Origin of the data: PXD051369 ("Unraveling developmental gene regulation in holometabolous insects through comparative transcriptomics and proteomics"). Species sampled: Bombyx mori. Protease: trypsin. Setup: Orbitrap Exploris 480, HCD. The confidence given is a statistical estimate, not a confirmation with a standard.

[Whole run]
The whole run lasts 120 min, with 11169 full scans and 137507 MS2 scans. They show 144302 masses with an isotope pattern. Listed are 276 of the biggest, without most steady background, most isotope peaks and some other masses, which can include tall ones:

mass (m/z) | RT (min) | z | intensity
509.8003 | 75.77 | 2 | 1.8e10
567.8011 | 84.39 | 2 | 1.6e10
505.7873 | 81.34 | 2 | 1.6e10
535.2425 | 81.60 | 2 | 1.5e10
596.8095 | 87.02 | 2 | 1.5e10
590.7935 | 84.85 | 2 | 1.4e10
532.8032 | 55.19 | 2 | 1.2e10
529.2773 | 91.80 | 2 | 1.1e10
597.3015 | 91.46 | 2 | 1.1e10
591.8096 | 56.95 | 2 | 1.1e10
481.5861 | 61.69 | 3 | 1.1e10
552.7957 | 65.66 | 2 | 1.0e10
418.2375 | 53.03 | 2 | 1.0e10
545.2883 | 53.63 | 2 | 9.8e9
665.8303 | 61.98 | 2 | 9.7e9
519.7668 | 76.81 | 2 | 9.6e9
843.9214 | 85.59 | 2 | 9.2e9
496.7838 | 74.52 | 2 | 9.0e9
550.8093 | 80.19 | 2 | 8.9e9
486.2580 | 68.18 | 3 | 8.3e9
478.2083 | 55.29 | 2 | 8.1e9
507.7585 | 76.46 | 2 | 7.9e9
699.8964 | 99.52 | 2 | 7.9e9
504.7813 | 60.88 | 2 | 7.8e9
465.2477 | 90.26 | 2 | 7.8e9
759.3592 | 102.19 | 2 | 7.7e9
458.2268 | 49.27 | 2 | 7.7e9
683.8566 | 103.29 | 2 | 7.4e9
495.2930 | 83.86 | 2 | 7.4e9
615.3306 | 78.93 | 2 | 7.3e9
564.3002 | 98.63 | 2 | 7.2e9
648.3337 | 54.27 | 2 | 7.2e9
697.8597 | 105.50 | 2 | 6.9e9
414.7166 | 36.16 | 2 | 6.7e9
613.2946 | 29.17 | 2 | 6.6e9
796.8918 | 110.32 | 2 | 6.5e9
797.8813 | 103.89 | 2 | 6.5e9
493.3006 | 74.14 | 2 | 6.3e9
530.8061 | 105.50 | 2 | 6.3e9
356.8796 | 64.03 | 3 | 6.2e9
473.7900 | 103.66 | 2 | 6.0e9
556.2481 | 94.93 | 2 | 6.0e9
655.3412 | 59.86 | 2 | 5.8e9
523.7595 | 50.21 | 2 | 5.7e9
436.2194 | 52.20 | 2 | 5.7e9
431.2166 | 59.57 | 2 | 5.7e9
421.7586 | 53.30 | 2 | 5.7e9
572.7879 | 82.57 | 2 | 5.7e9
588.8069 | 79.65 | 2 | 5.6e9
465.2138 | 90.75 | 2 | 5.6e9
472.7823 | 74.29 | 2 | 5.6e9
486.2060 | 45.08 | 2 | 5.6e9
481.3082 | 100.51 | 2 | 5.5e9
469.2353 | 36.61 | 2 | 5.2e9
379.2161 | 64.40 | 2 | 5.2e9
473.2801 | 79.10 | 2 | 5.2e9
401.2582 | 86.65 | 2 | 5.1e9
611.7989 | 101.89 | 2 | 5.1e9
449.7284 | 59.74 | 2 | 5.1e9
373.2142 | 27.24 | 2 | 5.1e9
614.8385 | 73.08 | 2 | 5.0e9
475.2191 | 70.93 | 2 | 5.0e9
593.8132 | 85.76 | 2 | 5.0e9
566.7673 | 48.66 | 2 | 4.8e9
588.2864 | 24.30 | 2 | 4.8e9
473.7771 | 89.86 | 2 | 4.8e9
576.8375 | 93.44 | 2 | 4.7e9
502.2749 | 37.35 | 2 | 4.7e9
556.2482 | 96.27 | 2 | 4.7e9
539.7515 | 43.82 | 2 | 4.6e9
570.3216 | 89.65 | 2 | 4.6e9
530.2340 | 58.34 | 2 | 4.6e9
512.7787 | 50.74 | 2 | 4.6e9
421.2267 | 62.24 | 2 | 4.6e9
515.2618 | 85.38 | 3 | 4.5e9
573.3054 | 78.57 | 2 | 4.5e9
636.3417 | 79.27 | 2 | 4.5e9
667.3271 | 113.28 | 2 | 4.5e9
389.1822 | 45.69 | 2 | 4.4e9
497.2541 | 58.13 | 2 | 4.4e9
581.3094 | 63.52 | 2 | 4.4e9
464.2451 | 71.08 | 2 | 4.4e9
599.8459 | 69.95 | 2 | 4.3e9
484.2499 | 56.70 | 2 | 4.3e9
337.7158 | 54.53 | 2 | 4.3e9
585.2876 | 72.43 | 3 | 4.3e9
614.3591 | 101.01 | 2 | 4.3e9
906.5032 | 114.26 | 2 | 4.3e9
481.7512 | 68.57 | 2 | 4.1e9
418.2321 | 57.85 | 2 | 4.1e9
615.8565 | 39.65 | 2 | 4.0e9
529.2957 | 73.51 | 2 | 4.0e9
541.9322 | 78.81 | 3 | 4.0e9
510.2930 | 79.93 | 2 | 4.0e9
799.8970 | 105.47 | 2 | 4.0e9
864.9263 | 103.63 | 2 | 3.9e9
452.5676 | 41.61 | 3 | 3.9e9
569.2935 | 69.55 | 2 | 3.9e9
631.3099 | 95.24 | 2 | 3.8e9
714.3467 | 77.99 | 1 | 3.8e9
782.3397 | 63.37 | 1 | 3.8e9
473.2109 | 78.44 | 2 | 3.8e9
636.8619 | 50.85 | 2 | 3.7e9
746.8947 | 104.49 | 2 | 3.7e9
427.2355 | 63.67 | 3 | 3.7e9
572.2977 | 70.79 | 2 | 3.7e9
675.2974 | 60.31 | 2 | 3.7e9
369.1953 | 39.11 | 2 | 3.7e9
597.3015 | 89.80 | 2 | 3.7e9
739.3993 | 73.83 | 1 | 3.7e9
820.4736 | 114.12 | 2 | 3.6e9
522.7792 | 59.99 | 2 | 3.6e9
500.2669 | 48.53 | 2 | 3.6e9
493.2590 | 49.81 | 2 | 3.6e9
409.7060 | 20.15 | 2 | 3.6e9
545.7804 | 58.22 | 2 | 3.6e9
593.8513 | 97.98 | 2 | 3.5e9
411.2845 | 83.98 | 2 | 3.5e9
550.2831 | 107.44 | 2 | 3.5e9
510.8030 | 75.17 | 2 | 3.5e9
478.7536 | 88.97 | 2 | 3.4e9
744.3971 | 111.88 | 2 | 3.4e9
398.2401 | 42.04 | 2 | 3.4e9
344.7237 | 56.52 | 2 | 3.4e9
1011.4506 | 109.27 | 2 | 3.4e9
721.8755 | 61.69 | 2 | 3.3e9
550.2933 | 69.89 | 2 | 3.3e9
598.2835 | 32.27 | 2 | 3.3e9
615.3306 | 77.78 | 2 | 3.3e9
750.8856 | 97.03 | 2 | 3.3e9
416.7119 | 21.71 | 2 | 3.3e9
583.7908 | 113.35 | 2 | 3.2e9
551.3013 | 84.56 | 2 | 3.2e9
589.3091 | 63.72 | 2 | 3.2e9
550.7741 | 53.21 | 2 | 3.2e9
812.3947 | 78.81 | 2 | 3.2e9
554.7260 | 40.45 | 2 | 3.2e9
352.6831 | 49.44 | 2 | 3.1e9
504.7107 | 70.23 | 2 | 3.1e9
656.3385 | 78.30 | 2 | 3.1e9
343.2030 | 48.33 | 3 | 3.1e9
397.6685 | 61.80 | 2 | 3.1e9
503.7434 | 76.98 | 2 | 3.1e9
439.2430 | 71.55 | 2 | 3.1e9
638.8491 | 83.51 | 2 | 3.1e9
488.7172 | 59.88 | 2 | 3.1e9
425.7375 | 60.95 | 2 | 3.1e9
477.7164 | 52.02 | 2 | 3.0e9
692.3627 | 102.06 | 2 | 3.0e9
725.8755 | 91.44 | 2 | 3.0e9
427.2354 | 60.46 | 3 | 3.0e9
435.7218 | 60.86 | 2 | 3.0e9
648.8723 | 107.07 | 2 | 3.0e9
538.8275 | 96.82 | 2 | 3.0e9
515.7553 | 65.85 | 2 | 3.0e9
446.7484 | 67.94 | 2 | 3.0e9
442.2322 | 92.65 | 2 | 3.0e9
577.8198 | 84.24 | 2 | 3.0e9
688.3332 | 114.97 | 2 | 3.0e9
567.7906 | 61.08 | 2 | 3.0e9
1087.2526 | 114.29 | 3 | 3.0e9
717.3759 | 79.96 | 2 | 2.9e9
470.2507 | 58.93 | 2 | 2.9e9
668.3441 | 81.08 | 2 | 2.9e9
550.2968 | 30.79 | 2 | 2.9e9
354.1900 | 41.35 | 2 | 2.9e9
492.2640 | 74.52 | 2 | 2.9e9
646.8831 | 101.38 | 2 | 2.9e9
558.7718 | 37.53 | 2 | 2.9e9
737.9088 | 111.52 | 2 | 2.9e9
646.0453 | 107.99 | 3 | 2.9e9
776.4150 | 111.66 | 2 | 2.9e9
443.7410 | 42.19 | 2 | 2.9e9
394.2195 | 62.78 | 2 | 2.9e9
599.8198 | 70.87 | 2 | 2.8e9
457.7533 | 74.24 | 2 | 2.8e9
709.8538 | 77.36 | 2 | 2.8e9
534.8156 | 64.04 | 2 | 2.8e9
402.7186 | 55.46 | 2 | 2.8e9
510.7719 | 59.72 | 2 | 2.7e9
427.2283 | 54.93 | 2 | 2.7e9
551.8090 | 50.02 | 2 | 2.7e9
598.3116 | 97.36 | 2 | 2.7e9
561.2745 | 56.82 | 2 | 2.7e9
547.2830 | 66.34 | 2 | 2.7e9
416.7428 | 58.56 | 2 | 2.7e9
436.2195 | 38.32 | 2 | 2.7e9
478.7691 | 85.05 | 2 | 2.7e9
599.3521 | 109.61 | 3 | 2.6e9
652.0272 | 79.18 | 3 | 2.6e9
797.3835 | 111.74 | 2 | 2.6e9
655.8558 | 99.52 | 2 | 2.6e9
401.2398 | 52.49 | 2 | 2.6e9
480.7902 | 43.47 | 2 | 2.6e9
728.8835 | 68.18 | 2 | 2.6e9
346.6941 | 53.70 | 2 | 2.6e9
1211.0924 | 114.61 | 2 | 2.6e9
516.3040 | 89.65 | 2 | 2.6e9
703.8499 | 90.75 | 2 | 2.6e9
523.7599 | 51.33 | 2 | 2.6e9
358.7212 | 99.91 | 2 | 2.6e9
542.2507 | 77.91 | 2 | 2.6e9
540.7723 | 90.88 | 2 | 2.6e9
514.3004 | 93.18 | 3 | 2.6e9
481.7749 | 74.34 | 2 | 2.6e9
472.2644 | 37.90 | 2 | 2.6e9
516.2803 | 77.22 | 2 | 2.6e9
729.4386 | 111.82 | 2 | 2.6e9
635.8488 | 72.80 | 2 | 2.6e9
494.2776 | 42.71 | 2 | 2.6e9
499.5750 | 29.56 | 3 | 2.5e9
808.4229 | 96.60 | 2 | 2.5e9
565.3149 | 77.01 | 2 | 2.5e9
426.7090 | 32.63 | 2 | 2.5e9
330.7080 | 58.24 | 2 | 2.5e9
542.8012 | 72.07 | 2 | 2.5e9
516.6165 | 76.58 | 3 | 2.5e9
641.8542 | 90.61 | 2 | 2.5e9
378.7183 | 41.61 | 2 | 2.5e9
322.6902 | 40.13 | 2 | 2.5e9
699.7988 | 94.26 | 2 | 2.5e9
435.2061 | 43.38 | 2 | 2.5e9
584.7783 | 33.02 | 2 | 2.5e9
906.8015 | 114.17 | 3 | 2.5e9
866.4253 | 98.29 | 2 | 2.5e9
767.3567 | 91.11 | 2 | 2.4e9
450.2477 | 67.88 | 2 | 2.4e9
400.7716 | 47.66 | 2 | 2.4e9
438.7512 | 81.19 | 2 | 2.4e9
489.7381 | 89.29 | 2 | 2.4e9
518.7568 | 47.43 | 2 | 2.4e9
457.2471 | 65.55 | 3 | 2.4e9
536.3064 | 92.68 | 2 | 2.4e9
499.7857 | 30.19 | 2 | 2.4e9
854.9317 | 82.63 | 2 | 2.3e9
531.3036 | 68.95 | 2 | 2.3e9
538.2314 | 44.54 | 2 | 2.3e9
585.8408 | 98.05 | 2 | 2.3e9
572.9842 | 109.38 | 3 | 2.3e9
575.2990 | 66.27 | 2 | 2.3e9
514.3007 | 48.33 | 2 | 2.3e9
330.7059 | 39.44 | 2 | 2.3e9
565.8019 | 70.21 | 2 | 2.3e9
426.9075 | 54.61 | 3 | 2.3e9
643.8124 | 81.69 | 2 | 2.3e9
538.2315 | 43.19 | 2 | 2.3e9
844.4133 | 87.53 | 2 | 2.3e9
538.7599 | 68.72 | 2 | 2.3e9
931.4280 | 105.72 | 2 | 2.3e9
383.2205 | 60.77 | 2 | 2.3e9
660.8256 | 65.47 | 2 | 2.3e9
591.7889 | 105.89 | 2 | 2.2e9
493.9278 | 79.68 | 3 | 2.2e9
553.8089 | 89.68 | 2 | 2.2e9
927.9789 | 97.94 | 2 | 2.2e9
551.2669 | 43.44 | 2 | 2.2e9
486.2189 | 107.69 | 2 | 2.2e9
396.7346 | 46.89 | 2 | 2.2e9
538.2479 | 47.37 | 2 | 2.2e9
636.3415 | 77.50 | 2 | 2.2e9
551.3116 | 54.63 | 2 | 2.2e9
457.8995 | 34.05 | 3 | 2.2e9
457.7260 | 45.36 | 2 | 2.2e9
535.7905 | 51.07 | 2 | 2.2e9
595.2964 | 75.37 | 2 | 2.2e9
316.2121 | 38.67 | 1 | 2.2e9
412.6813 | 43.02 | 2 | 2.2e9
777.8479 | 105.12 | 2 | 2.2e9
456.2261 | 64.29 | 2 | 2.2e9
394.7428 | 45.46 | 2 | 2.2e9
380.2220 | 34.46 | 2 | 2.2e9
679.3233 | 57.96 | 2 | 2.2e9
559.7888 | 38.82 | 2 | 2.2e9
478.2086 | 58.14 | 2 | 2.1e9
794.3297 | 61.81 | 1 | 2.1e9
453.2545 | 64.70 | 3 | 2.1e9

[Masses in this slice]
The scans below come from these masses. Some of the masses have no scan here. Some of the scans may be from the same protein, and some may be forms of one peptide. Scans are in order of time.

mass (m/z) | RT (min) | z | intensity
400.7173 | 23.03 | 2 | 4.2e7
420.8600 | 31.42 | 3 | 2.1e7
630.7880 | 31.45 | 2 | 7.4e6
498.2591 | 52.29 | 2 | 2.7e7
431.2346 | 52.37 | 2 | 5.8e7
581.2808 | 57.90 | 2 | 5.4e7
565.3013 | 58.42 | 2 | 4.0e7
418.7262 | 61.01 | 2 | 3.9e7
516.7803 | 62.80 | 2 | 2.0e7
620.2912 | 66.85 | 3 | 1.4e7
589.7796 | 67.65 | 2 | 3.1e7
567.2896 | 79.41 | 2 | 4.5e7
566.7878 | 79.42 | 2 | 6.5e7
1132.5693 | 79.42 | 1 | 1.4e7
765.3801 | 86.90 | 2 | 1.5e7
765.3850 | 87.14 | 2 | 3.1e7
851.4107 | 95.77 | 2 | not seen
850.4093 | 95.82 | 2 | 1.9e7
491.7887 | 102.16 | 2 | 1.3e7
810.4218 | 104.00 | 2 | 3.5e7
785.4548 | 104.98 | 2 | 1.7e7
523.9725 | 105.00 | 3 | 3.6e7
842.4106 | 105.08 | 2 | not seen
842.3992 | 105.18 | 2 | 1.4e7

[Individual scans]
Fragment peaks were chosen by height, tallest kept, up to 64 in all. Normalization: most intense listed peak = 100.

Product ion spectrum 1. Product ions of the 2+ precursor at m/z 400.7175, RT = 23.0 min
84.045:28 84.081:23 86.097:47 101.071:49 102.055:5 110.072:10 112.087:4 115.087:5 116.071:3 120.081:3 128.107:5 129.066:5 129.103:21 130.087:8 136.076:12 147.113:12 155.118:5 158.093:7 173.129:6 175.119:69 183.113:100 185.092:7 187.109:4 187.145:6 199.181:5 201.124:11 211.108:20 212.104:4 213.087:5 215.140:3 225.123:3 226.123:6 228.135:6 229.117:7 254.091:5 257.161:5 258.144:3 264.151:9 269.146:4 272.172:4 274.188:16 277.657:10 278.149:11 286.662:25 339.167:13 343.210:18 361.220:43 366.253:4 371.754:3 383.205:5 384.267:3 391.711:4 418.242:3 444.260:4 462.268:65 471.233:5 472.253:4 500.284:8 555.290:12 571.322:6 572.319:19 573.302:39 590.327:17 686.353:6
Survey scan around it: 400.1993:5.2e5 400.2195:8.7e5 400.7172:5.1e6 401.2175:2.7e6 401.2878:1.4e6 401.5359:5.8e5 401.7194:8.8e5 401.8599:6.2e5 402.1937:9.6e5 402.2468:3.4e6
Top candidate: (pyro)-QVQTSVR
Estimated probability: 0.99
Also possible: -
Source protein: Ig-like domain-containing protein (A0A8R2LWB6)
Annotation:
mz,ion
84.05,a1
101.07,imm. Q
112.09,imm. R-17
158.09,y1-17
175.12,y1
183.11,a2
187.11,internal-SV
211.11,b2
228.14,internal-VQ
257.16,y2-17
274.19,y2
286.66,y5-18(2+)
339.17,b3
343.21,y3-18
361.22,y3
391.71,p-18(2+)
444.26,y4-18
462.27,y4
572.32,y5-18
573.30,y5-17
590.33,y5

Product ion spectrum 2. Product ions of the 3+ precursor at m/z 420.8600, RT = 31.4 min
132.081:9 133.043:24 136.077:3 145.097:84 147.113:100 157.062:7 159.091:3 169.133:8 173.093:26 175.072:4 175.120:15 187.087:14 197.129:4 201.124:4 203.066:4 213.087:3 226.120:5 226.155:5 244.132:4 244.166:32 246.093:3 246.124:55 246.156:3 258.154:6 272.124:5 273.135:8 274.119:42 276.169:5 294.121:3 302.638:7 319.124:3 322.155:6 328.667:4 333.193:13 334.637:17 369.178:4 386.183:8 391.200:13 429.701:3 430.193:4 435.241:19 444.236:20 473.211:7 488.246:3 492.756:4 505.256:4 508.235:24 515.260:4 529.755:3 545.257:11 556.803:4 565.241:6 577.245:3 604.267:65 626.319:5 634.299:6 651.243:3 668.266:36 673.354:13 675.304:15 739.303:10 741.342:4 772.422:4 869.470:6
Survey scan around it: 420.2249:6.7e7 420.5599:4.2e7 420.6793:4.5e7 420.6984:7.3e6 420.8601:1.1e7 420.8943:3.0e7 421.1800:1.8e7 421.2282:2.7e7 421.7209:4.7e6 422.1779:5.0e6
Top candidate: SDLSSHEC(cam)GIR
Estimated probability: 0.90
Also possible: -
Source protein: Ig-like domain-containing protein (A0A8R2LWB6)
Annotation:
mz,ion
133.04,imm. C(cam)
175.07,a2
175.12,y1
203.07,b2
386.18,y6(2+)
429.70,y7(2+)
473.21,y8(2+)
505.26,y4
529.76,y9(2+)
634.30,y5

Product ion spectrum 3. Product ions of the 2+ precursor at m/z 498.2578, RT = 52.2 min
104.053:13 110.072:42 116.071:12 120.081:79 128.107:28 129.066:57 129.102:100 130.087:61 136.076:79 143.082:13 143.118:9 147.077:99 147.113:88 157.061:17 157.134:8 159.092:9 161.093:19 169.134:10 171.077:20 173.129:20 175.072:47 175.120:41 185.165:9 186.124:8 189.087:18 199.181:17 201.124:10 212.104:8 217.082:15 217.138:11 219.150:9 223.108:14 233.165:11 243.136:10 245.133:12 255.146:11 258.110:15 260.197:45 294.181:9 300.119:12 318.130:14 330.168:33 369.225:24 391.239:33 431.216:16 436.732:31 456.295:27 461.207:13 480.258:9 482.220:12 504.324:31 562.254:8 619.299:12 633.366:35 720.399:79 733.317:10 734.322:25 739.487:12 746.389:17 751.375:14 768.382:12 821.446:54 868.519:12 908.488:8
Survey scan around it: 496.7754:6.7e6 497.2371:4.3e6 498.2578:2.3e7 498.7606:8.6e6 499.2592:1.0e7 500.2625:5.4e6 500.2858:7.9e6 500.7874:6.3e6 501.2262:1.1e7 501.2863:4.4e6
Top candidate: SSTSELMLK
Estimated probability: 0.99
Also possible: -
Source protein: Vitellogenin domain-containing protein (A0A8R2AMY0)
Annotation:
mz,ion
104.05,imm. M
129.10,y1-18
130.09,y1-17
147.08,a2
147.11,y1
157.06,b2-18
175.07,b2
258.11,b3-18
260.20,y2
300.12,internal-TSE-18
318.13,internal-TSE
330.17,internal-SEL
391.24,y3
431.22,internal-TSEL
461.21,internal-SELM
504.32,y4
633.37,y5
720.40,y6
821.45,y7

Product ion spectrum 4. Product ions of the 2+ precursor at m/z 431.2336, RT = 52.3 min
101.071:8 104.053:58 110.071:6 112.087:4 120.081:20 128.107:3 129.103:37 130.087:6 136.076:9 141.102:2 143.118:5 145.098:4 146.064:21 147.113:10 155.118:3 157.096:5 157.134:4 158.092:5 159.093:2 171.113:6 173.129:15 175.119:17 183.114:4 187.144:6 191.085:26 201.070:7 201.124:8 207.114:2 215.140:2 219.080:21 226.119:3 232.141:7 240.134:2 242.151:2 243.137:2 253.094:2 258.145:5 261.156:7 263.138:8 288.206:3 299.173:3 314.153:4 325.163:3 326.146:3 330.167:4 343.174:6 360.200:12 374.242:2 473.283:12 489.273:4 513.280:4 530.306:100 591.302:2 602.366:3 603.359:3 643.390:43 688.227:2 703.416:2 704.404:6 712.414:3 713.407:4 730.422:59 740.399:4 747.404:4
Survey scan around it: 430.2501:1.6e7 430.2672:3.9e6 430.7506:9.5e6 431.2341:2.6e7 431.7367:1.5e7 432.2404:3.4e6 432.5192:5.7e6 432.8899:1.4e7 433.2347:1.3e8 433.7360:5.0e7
Top candidate: MSIGLQGR
Estimated probability: 0.99
Also possible: -
Source protein: Ig-like domain-containing protein (A0A8R2LWB6)
Annotation:
mz,ion
101.07,imm. Q
104.05,imm. M
112.09,imm. R-17
143.12,internal-IG-28
158.09,y1-17
171.11,internal-IG
173.13,internal-SI-28
175.12,y1
183.11,internal-SI-18
191.09,a2
201.07,b2-18
201.12,internal-SI
219.08,b2
232.14,y2
240.13,internal-SIG-18
242.15,internal-LQ
258.15,internal-SIG
299.17,internal-GLQ
314.15,b3-18
343.17,y3-17
360.20,y3
473.28,y4
513.28,y5-17
530.31,y5
643.39,y6
712.41,y7-18
730.42,y7

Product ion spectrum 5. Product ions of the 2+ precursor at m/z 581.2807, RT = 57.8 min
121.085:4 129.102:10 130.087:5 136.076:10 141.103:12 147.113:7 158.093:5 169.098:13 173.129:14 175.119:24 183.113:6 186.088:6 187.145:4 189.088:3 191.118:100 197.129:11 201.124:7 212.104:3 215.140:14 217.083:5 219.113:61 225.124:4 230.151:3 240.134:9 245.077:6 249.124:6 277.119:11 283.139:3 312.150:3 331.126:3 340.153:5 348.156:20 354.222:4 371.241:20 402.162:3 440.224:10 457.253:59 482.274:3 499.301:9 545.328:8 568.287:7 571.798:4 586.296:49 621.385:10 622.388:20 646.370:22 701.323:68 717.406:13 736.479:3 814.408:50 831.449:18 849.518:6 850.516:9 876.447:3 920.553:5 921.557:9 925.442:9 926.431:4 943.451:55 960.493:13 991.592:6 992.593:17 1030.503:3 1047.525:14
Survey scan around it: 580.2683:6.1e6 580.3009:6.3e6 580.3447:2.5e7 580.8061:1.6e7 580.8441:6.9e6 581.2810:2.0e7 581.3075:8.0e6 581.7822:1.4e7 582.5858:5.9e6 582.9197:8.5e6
Top candidate: AFEIDEPNAR
Estimated probability: 0.99
Also possible: -
Source protein: Ig-like domain-containing protein (A0A8R2LWB6)
Annotation:
mz,ion
158.09,y1-17
175.12,y1
186.09,internal-NA
191.12,a2
212.10,internal-PN
217.08,internal-DE-28
219.11,b2
245.08,internal-DE
249.12,internal-FE-28
277.12,internal-FE
283.14,internal-PNA
348.16,b3
440.22,y4-17
457.25,y4
568.29,y5-18
586.30,y5
701.32,y6
814.41,y7
925.44,y8-18
926.43,y8-17
943.45,y8

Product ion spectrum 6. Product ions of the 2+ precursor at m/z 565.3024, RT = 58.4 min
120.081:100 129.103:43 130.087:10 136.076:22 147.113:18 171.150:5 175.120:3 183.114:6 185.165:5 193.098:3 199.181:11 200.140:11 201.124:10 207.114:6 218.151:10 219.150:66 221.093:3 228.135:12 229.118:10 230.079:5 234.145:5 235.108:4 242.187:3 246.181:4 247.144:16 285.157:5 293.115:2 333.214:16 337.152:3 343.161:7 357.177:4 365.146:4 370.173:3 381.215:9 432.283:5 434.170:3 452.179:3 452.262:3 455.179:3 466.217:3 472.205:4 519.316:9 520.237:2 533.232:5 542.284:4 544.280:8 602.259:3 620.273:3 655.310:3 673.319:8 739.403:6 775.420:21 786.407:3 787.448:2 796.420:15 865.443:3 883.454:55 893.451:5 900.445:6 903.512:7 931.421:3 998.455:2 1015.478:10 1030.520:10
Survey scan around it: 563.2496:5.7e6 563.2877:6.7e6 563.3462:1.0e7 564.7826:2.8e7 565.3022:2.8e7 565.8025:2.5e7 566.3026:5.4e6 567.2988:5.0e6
Top candidate: VFSGGYSVSVK
Estimated probability: 0.90
Also possible: -
Source protein: Vitellogenin domain-containing protein (A0A8R2AMY0)
Annotation:
mz,ion
120.08,imm. F
129.10,y1-18
130.09,y1-17
136.08,imm. Y
147.11,y1
193.10,internal-GY-28
207.11,internal-FS-28
219.15,a2
221.09,internal-GY
235.11,internal-FS
246.18,y2
247.14,b2
333.21,y3
365.15,internal-SGGY
432.28,y4
519.32,y5
739.40,y7
796.42,y8
865.44,y9-18
883.45,y9
1030.52,y10
Likely interfering peptide: IDNLEYYAK, 2+, precursor 564.78. Ions: y2 218.15, b2 229.12, b3 343.16, y3 381.22, y4 544.28, y5 673.32, y6 786.41, y7 900.45, y8 1015.48

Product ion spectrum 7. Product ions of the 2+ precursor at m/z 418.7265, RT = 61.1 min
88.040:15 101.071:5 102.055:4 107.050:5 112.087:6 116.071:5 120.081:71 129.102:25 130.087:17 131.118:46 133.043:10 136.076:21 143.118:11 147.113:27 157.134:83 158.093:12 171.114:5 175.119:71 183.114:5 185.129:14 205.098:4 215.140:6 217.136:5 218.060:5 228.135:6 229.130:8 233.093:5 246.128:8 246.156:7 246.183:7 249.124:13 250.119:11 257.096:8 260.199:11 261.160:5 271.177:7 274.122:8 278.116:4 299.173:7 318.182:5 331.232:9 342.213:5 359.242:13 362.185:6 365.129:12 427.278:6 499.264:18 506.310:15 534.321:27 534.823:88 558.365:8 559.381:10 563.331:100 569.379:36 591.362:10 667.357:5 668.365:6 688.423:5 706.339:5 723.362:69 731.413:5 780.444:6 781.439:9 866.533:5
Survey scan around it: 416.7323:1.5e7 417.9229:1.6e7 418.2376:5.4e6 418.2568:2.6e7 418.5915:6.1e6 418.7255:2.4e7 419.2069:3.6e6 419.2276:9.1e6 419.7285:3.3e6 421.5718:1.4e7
Top candidate: LC(cam)GFLAR
Estimated probability: 0.99
Also possible: -
Source protein: Ig-like domain-containing protein (A0A8R2LWB6)
Annotation:
mz,ion
112.09,imm. R-17
120.08,imm. F
133.04,imm. C(cam)
158.09,y1-17
175.12,y1
229.13,y2-17
246.13,a2
246.16,y2
274.12,b2
318.18,internal-GFL
342.21,y3-17
359.24,y3
362.19,y6(2+)
365.13,internal-C(cam)GF
506.31,y4
563.33,y5
706.34,y6-17
723.36,y6

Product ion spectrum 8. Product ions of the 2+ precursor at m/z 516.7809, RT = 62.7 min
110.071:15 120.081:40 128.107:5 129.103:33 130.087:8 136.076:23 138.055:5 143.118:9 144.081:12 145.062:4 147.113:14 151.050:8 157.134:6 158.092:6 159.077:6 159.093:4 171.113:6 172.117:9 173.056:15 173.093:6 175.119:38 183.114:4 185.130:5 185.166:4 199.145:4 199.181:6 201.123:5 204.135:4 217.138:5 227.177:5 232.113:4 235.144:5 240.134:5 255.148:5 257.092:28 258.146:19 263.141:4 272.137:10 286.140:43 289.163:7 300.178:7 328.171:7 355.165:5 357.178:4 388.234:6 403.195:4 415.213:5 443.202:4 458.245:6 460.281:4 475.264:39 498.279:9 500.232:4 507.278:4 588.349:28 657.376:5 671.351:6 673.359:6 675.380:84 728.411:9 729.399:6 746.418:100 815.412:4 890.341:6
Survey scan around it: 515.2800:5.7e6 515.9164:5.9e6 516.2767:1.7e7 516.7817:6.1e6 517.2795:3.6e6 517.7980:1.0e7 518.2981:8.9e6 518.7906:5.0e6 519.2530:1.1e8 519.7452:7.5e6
Top candidate: DGLASLSVNR picked at isotope +1
Estimated probability: 0.99
Also possible: -
Source protein: Vitellogenin domain-containing protein (A0A8R2AMY0)
Annotation:
mz,ion
143.12,internal-GL-28
145.06,a2
157.13,internal-LA-28
158.09,y1-17
159.08,internal-AS
171.11,internal-GL
173.06,b2
175.12,y1
183.11,internal-SL-18
185.13,internal-LA
201.12,internal-SL
258.15,a3
272.14,y2-17
286.14,b3
289.16,y2
357.18,b4
388.23,y3
475.26,y4
507.28,p-18(2+)
588.35,y5
657.38,y6-18
675.38,y6
728.41,y7-18
746.42,y7

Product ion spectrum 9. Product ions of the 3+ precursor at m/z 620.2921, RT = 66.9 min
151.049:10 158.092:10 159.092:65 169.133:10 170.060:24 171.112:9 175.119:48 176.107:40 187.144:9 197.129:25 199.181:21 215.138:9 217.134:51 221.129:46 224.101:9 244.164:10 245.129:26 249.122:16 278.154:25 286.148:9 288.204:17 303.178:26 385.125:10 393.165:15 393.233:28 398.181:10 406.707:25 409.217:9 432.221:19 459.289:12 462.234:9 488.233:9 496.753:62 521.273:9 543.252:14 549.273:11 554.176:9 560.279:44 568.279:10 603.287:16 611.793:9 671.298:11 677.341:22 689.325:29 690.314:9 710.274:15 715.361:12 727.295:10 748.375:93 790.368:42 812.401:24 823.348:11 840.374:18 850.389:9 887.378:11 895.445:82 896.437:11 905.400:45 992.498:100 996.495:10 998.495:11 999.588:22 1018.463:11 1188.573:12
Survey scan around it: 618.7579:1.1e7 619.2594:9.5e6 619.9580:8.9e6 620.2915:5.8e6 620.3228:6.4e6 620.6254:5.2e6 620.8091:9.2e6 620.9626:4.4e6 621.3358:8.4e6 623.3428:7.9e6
Top candidate: WSC(cam)HVGLLDTEQEQR picked at isotope +1
Estimated probability: 0.99
Also possible: -
Source protein: Ig-like domain-containing protein (A0A8R2LWB6)
Annotation:
mz,ion
158.09,y1-17
159.09,imm. W
175.12,y1
286.15,y2-17
303.18,y2
432.22,y3
543.25,y4-17
560.28,y4
671.30,y5-18
689.33,y5
727.30,b6
790.37,y6
840.37,b7
887.38,y7-18
905.40,y7
1018.46,y8
1188.57,y10

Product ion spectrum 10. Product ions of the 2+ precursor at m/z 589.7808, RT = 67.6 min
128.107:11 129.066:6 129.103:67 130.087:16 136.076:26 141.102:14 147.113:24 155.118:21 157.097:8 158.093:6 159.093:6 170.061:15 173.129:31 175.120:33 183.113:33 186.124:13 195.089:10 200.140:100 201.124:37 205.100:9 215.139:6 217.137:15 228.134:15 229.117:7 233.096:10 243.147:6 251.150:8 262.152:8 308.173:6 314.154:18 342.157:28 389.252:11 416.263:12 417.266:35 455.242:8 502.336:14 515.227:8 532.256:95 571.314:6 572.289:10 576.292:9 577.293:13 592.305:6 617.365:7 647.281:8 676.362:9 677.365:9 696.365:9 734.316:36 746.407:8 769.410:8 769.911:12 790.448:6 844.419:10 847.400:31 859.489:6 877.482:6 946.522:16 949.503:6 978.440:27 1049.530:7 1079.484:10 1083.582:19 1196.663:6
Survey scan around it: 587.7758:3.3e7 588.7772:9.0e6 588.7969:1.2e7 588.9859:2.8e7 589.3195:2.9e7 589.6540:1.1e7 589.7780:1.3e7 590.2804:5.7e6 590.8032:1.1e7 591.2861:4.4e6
Top candidate: VTMLSDPMER
Estimated probability: 0.99
Also possible: -
Source protein: Ig-like domain-containing protein (A0A8R2LWB6)
Annotation:
mz,ion
158.09,y1-17
173.13,a2
175.12,y1
183.11,b2-18
201.12,b2
314.15,b3-18
515.23,y4-17
532.26,y4
647.28,y5
734.32,y6
847.40,y7
978.44,y8
1079.48,y9

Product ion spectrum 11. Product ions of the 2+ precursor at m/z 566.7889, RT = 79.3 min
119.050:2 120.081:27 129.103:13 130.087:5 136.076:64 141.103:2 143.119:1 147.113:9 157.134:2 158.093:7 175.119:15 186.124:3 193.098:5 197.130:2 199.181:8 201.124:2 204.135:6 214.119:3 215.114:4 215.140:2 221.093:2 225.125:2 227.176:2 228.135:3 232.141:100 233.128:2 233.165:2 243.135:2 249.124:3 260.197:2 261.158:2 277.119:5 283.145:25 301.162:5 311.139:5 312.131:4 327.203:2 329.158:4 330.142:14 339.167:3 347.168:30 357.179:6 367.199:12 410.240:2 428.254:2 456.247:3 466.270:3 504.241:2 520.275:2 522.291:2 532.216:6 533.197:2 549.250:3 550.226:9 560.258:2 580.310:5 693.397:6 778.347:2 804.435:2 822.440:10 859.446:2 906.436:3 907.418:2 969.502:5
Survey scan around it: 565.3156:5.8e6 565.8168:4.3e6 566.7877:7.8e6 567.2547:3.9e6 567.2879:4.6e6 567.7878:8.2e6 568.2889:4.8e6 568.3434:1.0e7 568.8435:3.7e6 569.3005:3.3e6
Top candidate: YFEINVYGK
Estimated probability: 0.99
Also possible: -
Source protein: Vitellogenin domain-containing protein (A0A8R2AMY0)
Annotation:
mz,ion
120.08,imm. F
129.10,y1-18
130.09,y1-17
136.08,imm. Y
147.11,y1
186.12,y2-18
204.14,y2
225.13,y4-17(2+)
283.15,a2
311.14,b2
327.20,internal-INV
339.17,internal-EIN-18
357.18,internal-EIN
367.20,y3
456.25,internal-EINV
466.27,y4
580.31,y5
693.40,y6
804.44,y7-18
822.44,y7
969.50,y8

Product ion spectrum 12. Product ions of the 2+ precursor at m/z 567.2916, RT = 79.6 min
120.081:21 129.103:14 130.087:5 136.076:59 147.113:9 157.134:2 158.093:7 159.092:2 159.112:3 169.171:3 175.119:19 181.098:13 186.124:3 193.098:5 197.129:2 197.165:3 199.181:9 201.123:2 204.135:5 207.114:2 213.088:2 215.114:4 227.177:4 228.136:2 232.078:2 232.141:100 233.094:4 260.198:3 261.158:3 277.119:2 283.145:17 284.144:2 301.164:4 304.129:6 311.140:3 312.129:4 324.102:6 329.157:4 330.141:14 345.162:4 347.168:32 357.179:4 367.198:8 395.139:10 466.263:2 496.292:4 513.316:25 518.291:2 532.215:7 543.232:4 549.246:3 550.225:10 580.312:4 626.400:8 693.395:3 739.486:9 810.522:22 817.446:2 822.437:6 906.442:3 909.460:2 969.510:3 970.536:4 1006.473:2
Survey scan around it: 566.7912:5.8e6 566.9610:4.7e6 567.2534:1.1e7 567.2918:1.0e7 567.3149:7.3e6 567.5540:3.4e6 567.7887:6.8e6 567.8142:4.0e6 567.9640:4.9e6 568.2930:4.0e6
Top candidate: YFEINVYGK picked at isotope +1
Estimated probability: 0.99
Also possible: -
Source protein: Vitellogenin domain-containing protein (A0A8R2AMY0)
Annotation:
mz,ion
120.08,imm. F
129.10,y1-18
130.09,y1-17
136.08,imm. Y
147.11,y1
186.12,y2-18
204.14,y2
283.15,a2
311.14,b2
357.18,internal-EIN
367.20,y3
466.26,y4
580.31,y5
693.40,y6
822.44,y7
969.51,y8

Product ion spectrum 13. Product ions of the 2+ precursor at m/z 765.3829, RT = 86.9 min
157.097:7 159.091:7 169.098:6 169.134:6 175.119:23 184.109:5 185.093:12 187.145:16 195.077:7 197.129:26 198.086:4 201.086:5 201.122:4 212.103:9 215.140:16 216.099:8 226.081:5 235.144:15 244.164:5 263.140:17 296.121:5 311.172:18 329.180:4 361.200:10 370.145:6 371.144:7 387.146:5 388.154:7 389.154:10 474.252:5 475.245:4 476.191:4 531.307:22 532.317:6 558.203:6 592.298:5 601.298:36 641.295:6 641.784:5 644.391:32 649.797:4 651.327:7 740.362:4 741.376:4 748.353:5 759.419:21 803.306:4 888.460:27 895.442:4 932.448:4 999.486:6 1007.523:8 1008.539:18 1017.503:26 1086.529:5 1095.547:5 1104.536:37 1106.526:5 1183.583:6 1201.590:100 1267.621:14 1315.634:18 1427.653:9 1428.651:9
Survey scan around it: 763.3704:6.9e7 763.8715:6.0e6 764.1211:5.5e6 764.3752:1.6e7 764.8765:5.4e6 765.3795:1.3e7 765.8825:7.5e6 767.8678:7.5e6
Top candidate: LTNPSEEDLGLWR
Estimated probability: 0.99
Also possible: -
Source protein: Ig-like domain-containing protein (A0A8R2LWB6)
Annotation:
mz,ion
157.10,internal-PS-28
159.09,imm. W
175.12,y1
184.11,internal-NP-28
185.09,internal-PS
187.15,a2
197.13,b2-18
212.10,internal-NP
215.14,b2
216.10,internal-TN
311.17,b3-18
329.18,b3
361.20,y2
531.31,y4
558.20,internal-PSEED
592.30,y10-18(2+)
601.30,y10(2+)
644.39,y5
759.42,y6
888.46,y7
999.49,y8-18
1017.50,y8
1086.53,y9-18
1104.54,y9
1183.58,y10-18
1201.59,y10
1315.63,y11

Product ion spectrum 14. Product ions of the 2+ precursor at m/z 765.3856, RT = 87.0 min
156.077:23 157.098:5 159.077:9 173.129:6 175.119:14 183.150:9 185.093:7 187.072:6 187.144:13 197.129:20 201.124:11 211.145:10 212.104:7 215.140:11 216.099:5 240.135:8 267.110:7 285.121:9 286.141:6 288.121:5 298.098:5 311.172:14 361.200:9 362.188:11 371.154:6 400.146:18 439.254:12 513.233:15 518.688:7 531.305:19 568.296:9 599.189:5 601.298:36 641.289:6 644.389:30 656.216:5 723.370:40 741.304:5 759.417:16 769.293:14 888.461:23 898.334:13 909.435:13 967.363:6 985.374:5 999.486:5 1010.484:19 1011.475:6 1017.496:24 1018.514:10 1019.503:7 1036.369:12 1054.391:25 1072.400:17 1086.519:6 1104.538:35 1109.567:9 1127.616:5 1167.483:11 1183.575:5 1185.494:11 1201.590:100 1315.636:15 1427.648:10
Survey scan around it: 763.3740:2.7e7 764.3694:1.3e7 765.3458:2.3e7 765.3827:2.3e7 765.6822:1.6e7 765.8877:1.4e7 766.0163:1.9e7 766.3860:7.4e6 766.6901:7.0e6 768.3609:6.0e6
The same precursor as scan 13 and at about the same time. Shared peaks include scan 13's y5, y6, y7, y8, y9, y10, y10(2+) and y11.
Top candidate: LTNPSEEDLGLWR
Estimated probability: 0.99
Also possible: -
Source protein: Ig-like domain-containing protein (A0A8R2LWB6)
Annotation:
mz,ion
157.10,internal-PS-28
175.12,y1
185.09,internal-PS
187.14,a2
197.13,b2-18
212.10,internal-NP
215.14,b2
216.10,internal-TN
286.14,internal-DLG
311.17,b3-18
361.20,y2
531.31,y4
601.30,y10(2+)
644.39,y5
759.42,y6
888.46,y7
999.49,y8-18
1017.50,y8
1086.52,y9-18
1104.54,y9
1183.58,y10-18
1201.59,y10
1315.64,y11

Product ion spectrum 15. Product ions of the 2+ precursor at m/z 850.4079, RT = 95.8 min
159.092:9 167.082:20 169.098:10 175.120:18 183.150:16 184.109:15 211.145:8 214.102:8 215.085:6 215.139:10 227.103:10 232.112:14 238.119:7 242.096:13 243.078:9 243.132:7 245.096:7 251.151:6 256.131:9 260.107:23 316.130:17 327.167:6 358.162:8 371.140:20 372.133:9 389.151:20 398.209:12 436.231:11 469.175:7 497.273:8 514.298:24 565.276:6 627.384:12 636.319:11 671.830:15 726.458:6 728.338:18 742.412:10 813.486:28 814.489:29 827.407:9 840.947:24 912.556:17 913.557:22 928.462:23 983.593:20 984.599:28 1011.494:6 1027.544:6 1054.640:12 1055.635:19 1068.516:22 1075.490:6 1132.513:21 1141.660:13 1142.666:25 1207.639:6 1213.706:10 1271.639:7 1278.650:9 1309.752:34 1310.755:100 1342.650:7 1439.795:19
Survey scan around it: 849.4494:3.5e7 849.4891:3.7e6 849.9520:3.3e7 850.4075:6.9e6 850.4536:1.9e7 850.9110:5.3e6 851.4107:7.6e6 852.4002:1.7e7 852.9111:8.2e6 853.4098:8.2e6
Top candidate: LEDPLGM(ox)TVYEGFGR
Estimated probability: 0.99
Also possible: -
Source protein: Ig-like domain-containing protein (A0A8R2LWB6)
Annotation:
mz,ion
175.12,y1
215.14,a2
243.13,b2
358.16,b3
436.23,y4
565.28,y5
671.83,y12(2+)
728.34,y6
827.41,y7
928.46,y8
1011.49,y9-64
1068.52,y10-64
1075.49,y9
1132.51,y10
1278.65,y12-64
1342.65,y12
Likely interfering peptide: QMEPASAAVSVLPLER, 2+, precursor 849.45. Ions: b2 260.11, b3 389.15, y4 514.30, y5 627.38, y6 726.46, y7 813.49, y8 912.56, y9 983.59, y11 1141.66, y13 1309.75

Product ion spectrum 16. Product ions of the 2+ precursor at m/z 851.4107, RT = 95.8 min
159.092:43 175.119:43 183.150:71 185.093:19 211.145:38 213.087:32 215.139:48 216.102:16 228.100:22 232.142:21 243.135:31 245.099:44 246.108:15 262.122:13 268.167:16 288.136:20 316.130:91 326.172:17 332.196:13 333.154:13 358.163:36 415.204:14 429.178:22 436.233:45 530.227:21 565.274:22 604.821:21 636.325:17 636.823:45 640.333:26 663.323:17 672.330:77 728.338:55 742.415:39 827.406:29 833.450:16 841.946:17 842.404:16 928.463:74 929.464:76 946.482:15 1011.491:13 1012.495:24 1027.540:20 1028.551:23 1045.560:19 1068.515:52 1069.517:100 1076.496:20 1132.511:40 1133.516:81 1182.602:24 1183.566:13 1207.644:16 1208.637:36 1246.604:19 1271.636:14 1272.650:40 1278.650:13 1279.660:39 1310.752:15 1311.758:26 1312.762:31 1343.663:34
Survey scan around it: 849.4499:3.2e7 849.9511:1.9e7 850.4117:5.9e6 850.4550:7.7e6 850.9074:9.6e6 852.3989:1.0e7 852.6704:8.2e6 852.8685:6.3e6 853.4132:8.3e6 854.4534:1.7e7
Top candidate: LEDPLGM(ox)TVYEGFGR picked at isotope +2
Estimated probability: 0.99
Also possible: -
Source protein: Ig-like domain-containing protein (A0A8R2LWB6)
Annotation:
mz,ion
175.12,y1
215.14,a2
232.14,y2
243.14,b2
268.17,internal-PLG
326.17,internal-DPL
358.16,b3
415.20,internal-PLGM(ox)
436.23,y4
565.27,y5
663.32,y12-17(2+)
728.34,y6
827.41,y7
928.46,y8
929.46,y8+i
1011.49,y9-64
1012.50,y9-64+i
1068.52,y10-64
1069.52,y10-64+i
1132.51,y10
1133.52,y10+i
1278.65,y12-64
1279.66,y12-64+i

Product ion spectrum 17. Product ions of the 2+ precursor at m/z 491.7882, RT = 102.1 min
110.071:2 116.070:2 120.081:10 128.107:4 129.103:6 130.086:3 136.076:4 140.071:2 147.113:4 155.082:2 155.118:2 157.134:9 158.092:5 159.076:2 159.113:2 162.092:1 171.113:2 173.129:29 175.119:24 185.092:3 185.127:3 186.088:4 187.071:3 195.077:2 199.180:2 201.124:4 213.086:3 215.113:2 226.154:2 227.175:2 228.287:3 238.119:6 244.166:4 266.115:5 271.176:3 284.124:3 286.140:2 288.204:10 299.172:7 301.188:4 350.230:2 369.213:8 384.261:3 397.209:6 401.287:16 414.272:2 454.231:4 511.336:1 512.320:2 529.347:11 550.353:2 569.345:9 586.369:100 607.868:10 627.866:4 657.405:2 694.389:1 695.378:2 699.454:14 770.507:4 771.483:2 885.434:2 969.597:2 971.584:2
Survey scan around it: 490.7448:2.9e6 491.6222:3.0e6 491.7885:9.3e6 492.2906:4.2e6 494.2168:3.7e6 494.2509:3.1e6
Top candidate: (pyro)-QTALGQLLR
Estimated probability: 0.99
Also possible: -
Source protein: Vitellogenin domain-containing protein (A0A8R2AMY0)
Annotation:
mz,ion
157.13,internal-AL-28
158.09,y1-17
171.11,internal-LG
175.12,y1
185.09,a2
185.13,internal-AL
186.09,internal-GQ
195.08,b2-18
199.18,internal-LL-28
213.09,b2
227.18,internal-LL
266.12,b3-18
271.18,y2-17
284.12,b3
288.20,y2
299.17,internal-LGQ
350.23,y6(2+)
369.21,a4
384.26,y3-17
397.21,b4
401.29,y3
454.23,b5
511.34,y4-18
512.32,y4-17
529.35,y4
569.35,y5-17
586.37,y5
695.38,b7
699.45,y6

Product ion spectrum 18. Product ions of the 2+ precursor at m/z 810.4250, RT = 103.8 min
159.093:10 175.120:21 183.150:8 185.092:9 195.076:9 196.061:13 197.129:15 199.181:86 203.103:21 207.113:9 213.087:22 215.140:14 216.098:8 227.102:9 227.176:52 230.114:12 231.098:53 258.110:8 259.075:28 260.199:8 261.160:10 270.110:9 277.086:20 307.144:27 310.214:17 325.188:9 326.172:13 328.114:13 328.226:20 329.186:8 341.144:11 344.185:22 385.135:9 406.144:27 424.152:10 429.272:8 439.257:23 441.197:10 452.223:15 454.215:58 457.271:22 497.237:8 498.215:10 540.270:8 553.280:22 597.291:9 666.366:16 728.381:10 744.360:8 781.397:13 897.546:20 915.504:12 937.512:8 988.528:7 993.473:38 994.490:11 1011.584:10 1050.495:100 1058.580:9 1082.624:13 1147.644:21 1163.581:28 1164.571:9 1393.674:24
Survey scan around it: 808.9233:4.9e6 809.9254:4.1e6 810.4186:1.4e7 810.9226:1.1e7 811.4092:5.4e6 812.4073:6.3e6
Top candidate: LITEIGPDDLVFC(cam)K
Estimated probability: 0.99
Also possible: -
Source protein: Ig-like domain-containing protein (A0A8R2LWB6)
Annotation:
mz,ion
185.09,internal-PD-28
197.13,internal-IT-18
199.18,a2
203.10,internal-TE-28
213.09,internal-PD
215.14,internal-IT
227.18,b2
231.10,internal-TE
270.11,internal-GPD
307.14,y2
310.21,b3-18
326.17,internal-ITE-18
328.11,internal-PDD
328.23,b3
344.19,internal-ITE
385.14,internal-GPDD
429.27,a4
439.26,b4-18
441.20,internal-PDDL
454.22,y3
457.27,b4
497.24,y8(2+)
540.27,internal-PDDLV
553.28,y4
666.37,y5
781.40,y6
993.47,y8
1050.50,y9
1163.58,y10
1393.67,y12

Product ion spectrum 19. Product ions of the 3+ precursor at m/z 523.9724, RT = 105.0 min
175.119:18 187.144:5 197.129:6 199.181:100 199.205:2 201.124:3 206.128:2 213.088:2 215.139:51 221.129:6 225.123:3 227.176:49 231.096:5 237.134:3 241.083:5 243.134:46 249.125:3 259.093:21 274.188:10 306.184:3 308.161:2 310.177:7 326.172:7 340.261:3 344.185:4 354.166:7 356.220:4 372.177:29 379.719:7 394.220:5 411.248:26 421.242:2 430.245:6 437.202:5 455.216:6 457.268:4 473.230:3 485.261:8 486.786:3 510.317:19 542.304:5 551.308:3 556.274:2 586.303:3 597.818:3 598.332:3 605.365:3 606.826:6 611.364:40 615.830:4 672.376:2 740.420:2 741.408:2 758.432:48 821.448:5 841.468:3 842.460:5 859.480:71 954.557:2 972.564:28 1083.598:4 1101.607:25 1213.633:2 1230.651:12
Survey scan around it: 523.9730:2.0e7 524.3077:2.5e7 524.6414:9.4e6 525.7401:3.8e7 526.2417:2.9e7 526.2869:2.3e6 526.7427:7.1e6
Top candidate: ILLEELTFTVHVR
Estimated probability: 0.99
Also possible: -
Source protein: Ig-like domain-containing protein (A0A8R2LWB6)
Annotation:
mz,ion
175.12,y1
187.14,internal-LT-28
197.13,internal-LT-18
199.18,a2
201.12,internal-TV
206.13,y3(2+)
215.14,internal-LT
221.13,internal-TF-28
225.12,internal-LE-18
227.18,b2
231.10,internal-EE-28
237.13,internal-VH
241.08,internal-EE-18
243.13,internal-LE
249.13,internal-TF
259.09,internal-EE
274.19,y2
306.18,y5(2+)
326.17,internal-ELT-18
340.26,b3
344.19,internal-ELT
354.17,internal-LEE-18
356.22,internal-LLE
372.18,internal-LEE
379.72,y6(2+)
394.22,y3-17
411.25,y3
421.24,y7-18(2+)
430.25,y7(2+)
485.26,internal-LLEE
486.79,y8(2+)
510.32,y4
542.30,y9-18(2+)
551.31,y9(2+)
606.83,y10-18(2+)
611.36,y5
615.83,y10(2+)
672.38,y11(2+)
740.42,y6-18
741.41,y6-17
758.43,y6
841.47,y7-18
842.46,y7-17
859.48,y7
954.56,y8-18
972.56,y8
1083.60,y9-18
1101.61,y9
1213.63,y10-17
1230.65,y10

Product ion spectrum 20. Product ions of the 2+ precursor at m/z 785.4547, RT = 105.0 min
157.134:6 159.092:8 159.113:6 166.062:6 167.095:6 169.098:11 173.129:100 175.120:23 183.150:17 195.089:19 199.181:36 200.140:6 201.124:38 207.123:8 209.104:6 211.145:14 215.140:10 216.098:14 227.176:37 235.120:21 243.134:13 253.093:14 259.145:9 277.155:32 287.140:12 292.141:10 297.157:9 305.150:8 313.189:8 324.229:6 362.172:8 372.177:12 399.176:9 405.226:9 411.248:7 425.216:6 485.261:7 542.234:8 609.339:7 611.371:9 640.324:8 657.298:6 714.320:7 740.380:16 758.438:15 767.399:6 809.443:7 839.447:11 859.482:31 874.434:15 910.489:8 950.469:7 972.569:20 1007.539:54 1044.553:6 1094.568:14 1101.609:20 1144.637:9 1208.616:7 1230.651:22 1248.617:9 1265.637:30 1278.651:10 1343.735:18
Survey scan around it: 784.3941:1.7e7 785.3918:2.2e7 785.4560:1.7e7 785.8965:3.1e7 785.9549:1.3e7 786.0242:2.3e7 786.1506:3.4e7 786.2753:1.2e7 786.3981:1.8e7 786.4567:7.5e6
Same neutral mass as scan 19, in a different charge state and at about the same time. The peaks in common include scan 19's y1, y3, y5, y6, y7, y8, y9 and y10.
Top candidate: ILLEELTFTVHVR
Estimated probability: 0.99
Also possible: -
Source protein: Ig-like domain-containing protein (A0A8R2LWB6)
Annotation:
mz,ion
175.12,y1
199.18,a2
227.18,b2
372.18,internal-LEE
411.25,y3
485.26,internal-LLEE
611.37,y5
758.44,y6
859.48,y7
972.57,y8
1101.61,y9
1230.65,y10
1343.74,y11

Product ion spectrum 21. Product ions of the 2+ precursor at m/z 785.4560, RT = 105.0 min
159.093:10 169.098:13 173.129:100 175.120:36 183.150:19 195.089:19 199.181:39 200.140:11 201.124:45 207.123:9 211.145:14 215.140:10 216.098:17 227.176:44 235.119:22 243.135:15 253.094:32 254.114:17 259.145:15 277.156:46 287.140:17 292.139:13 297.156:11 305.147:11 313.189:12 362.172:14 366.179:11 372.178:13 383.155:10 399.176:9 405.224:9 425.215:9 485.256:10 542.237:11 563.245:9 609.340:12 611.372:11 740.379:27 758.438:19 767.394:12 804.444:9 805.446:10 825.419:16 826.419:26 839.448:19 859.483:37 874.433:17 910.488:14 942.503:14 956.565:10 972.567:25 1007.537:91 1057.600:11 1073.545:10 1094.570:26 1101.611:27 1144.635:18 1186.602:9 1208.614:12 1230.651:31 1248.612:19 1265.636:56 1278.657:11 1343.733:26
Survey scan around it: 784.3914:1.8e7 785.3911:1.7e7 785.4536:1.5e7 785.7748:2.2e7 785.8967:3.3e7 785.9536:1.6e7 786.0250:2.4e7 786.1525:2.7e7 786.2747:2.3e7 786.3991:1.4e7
The same neutral mass as scan 19, at another charge and at about the same time. Shared peaks include that scan's b2, y1, y6, y7, y8, y9 and y10.
Top candidate: ILLEELTFTVHVR
Estimated probability: 0.99
Also possible: -
Source protein: Ig-like domain-containing protein (A0A8R2LWB6)
Annotation:
mz,ion
175.12,y1
199.18,a2
227.18,b2
372.18,internal-LEE
485.26,internal-FTVH
758.44,y6
859.48,y7
972.57,y8
1101.61,y9
1230.65,y10
1343.73,y11

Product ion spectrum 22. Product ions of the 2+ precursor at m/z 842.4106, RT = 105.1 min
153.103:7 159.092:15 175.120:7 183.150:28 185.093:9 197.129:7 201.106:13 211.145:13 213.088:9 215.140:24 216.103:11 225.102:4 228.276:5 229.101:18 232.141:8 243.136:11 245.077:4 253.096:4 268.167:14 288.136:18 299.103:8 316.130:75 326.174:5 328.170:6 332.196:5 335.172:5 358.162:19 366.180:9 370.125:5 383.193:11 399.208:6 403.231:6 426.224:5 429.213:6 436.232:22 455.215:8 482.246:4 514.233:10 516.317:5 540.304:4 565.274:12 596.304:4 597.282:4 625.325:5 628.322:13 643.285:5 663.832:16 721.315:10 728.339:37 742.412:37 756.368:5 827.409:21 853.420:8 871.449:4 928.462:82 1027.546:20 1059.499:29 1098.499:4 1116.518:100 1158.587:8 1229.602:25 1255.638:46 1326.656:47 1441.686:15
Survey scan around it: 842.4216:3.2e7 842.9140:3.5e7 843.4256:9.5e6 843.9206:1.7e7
Against scan 15, the neutral mass is about 15.99 Da lighter. The peaks in common include that scan's b2, b3, y1, y4, y5, y6, y7 and y8. Moved by the same mass, divided by the ion's charge: that scan's y9 to 1059.50, y10 to 1116.52, y12 to 1326.66, y12(2+) to 663.83.
Top candidate: LEDPLGMTVYEGFGR
Estimated probability: 0.99
Also possible: -
Source protein: Ig-like domain-containing protein (A0A8R2LWB6)
Annotation:
mz,ion
175.12,y1
183.15,internal-PL-28
185.09,internal-DP-28
211.15,internal-PL
213.09,internal-DP
215.14,a2
232.14,y2
243.14,b2
245.08,internal-ED
268.17,internal-PLG
326.17,internal-DPL
358.16,b3
383.19,internal-DPLG
399.21,internal-PLGM
436.23,y4
455.22,b4
565.27,y5
625.33,b6
663.83,y12(2+)
728.34,y6
756.37,b7
827.41,y7
928.46,y8
1059.50,y9
1098.50,y10-18
1116.52,y10
1229.60,y11
1326.66,y12
1441.69,y13
Likely interfering peptide: WEIPMVGEPELANAK, 2+, precursor 842.42. Ions: b2 316.13, y3 332.20, y4 403.23, b3 429.21, y5 516.32, y7 742.41, y10 1027.55, y11 1158.59, y12 1255.64

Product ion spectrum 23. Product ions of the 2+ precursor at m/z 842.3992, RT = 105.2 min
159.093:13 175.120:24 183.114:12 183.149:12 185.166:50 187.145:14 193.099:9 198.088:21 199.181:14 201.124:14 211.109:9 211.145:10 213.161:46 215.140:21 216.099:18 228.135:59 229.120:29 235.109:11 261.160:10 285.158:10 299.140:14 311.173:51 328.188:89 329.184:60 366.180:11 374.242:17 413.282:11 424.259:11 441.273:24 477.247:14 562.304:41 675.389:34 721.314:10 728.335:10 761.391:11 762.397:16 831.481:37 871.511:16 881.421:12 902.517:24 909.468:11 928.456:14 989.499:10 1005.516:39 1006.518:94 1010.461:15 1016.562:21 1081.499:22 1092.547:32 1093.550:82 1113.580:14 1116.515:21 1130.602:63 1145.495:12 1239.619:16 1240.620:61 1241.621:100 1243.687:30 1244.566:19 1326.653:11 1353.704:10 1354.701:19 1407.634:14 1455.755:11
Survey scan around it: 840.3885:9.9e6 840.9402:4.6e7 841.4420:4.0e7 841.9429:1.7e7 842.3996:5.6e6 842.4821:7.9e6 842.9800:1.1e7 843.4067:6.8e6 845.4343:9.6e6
The same precursor as scan 22 and at about the same time. Shared peaks include scan 22's y1, y6, y8, y10 and y12.
Top candidate: LEDPLGMTVYEGFGR
Estimated probability: 0.90
Also possible: -
Source protein: Ig-like domain-containing protein (A0A8R2LWB6)
Annotation:
mz,ion
175.12,y1
215.14,a2
728.34,y6
928.46,y8
1116.52,y10
1326.65,y12
Likely interfering peptide: LNTLFSPFGNITNSR, 2+, precursor 840.94. Ions: b2 228.14, b3 329.18, y7 761.39, y9 1005.52, y10 1092.55, y11 1239.62

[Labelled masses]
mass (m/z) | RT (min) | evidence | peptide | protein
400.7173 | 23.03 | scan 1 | (pyro)-QVQTSVR | Ig-like domain-containing protein (A0A8R2LWB6)
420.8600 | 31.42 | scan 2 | SDLSSHEC(cam)GIR | Ig-like domain-containing protein (A0A8R2LWB6)
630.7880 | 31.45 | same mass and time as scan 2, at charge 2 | SDLSSHEC(cam)GIR | Ig-like domain-containing protein (A0A8R2LWB6)
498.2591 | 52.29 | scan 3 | SSTSELMLK | Vitellogenin domain-containing protein (A0A8R2AMY0)
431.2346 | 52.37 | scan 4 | MSIGLQGR | Ig-like domain-containing protein (A0A8R2LWB6)
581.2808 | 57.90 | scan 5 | AFEIDEPNAR | Ig-like domain-containing protein (A0A8R2LWB6)
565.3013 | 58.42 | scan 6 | VFSGGYSVSVK | Vitellogenin domain-containing protein (A0A8R2AMY0)
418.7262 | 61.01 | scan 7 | LC(cam)GFLAR | Ig-like domain-containing protein (A0A8R2LWB6)
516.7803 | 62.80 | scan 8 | DGLASLSVNR picked at isotope +1 | Vitellogenin domain-containing protein (A0A8R2AMY0)
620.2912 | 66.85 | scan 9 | WSC(cam)HVGLLDTEQEQR picked at isotope +1 | Ig-like domain-containing protein (A0A8R2LWB6)
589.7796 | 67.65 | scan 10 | VTMLSDPMER | Ig-like domain-containing protein (A0A8R2LWB6)
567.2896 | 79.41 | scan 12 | YFEINVYGK picked at isotope +1 | Vitellogenin domain-containing protein (A0A8R2AMY0)
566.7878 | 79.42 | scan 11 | YFEINVYGK | Vitellogenin domain-containing protein (A0A8R2AMY0)
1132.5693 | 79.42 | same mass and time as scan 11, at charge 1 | YFEINVYGK | Vitellogenin domain-containing protein (A0A8R2AMY0)
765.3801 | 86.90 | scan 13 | LTNPSEEDLGLWR | Ig-like domain-containing protein (A0A8R2LWB6)
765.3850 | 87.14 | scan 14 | LTNPSEEDLGLWR | Ig-like domain-containing protein (A0A8R2LWB6)
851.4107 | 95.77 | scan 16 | LEDPLGM(ox)TVYEGFGR picked at isotope +2 | Ig-like domain-containing protein (A0A8R2LWB6)
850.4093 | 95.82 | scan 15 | LEDPLGM(ox)TVYEGFGR | Ig-like domain-containing protein (A0A8R2LWB6)
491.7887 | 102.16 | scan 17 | (pyro)-QTALGQLLR | Vitellogenin domain-containing protein (A0A8R2AMY0)
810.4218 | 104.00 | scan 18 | LITEIGPDDLVFC(cam)K | Ig-like domain-containing protein (A0A8R2LWB6)
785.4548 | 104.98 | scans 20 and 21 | ILLEELTFTVHVR | Ig-like domain-containing protein (A0A8R2LWB6)
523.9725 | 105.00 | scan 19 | ILLEELTFTVHVR | Ig-like domain-containing protein (A0A8R2LWB6)
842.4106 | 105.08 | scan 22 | LEDPLGMTVYEGFGR | Ig-like domain-containing protein (A0A8R2LWB6)
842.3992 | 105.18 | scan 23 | LEDPLGMTVYEGFGR | Ig-like domain-containing protein (A0A8R2LWB6)

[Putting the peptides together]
- Scans 1, 2, 4, 5, 7, 9, 10, 13, 14, 15, 16, 18, 19, 20, 21, 22 and 23: 11 peptides of Ig-like domain-containing protein (A0A8R2LWB6). These scans cover residues 18-27, 77-93, 140-168, 186-206, 212-218, 271-294 and 407-421 of its 590 residues.
- Scans 3, 6, 8, 11, 12 and 17: 5 peptides of Vitellogenin domain-containing protein (A0A8R2AMY0). These scans cover residues 1086-1094, 1109-1117, 1132-1140, 1157-1166 and 1248-1258 of its 1326 residues.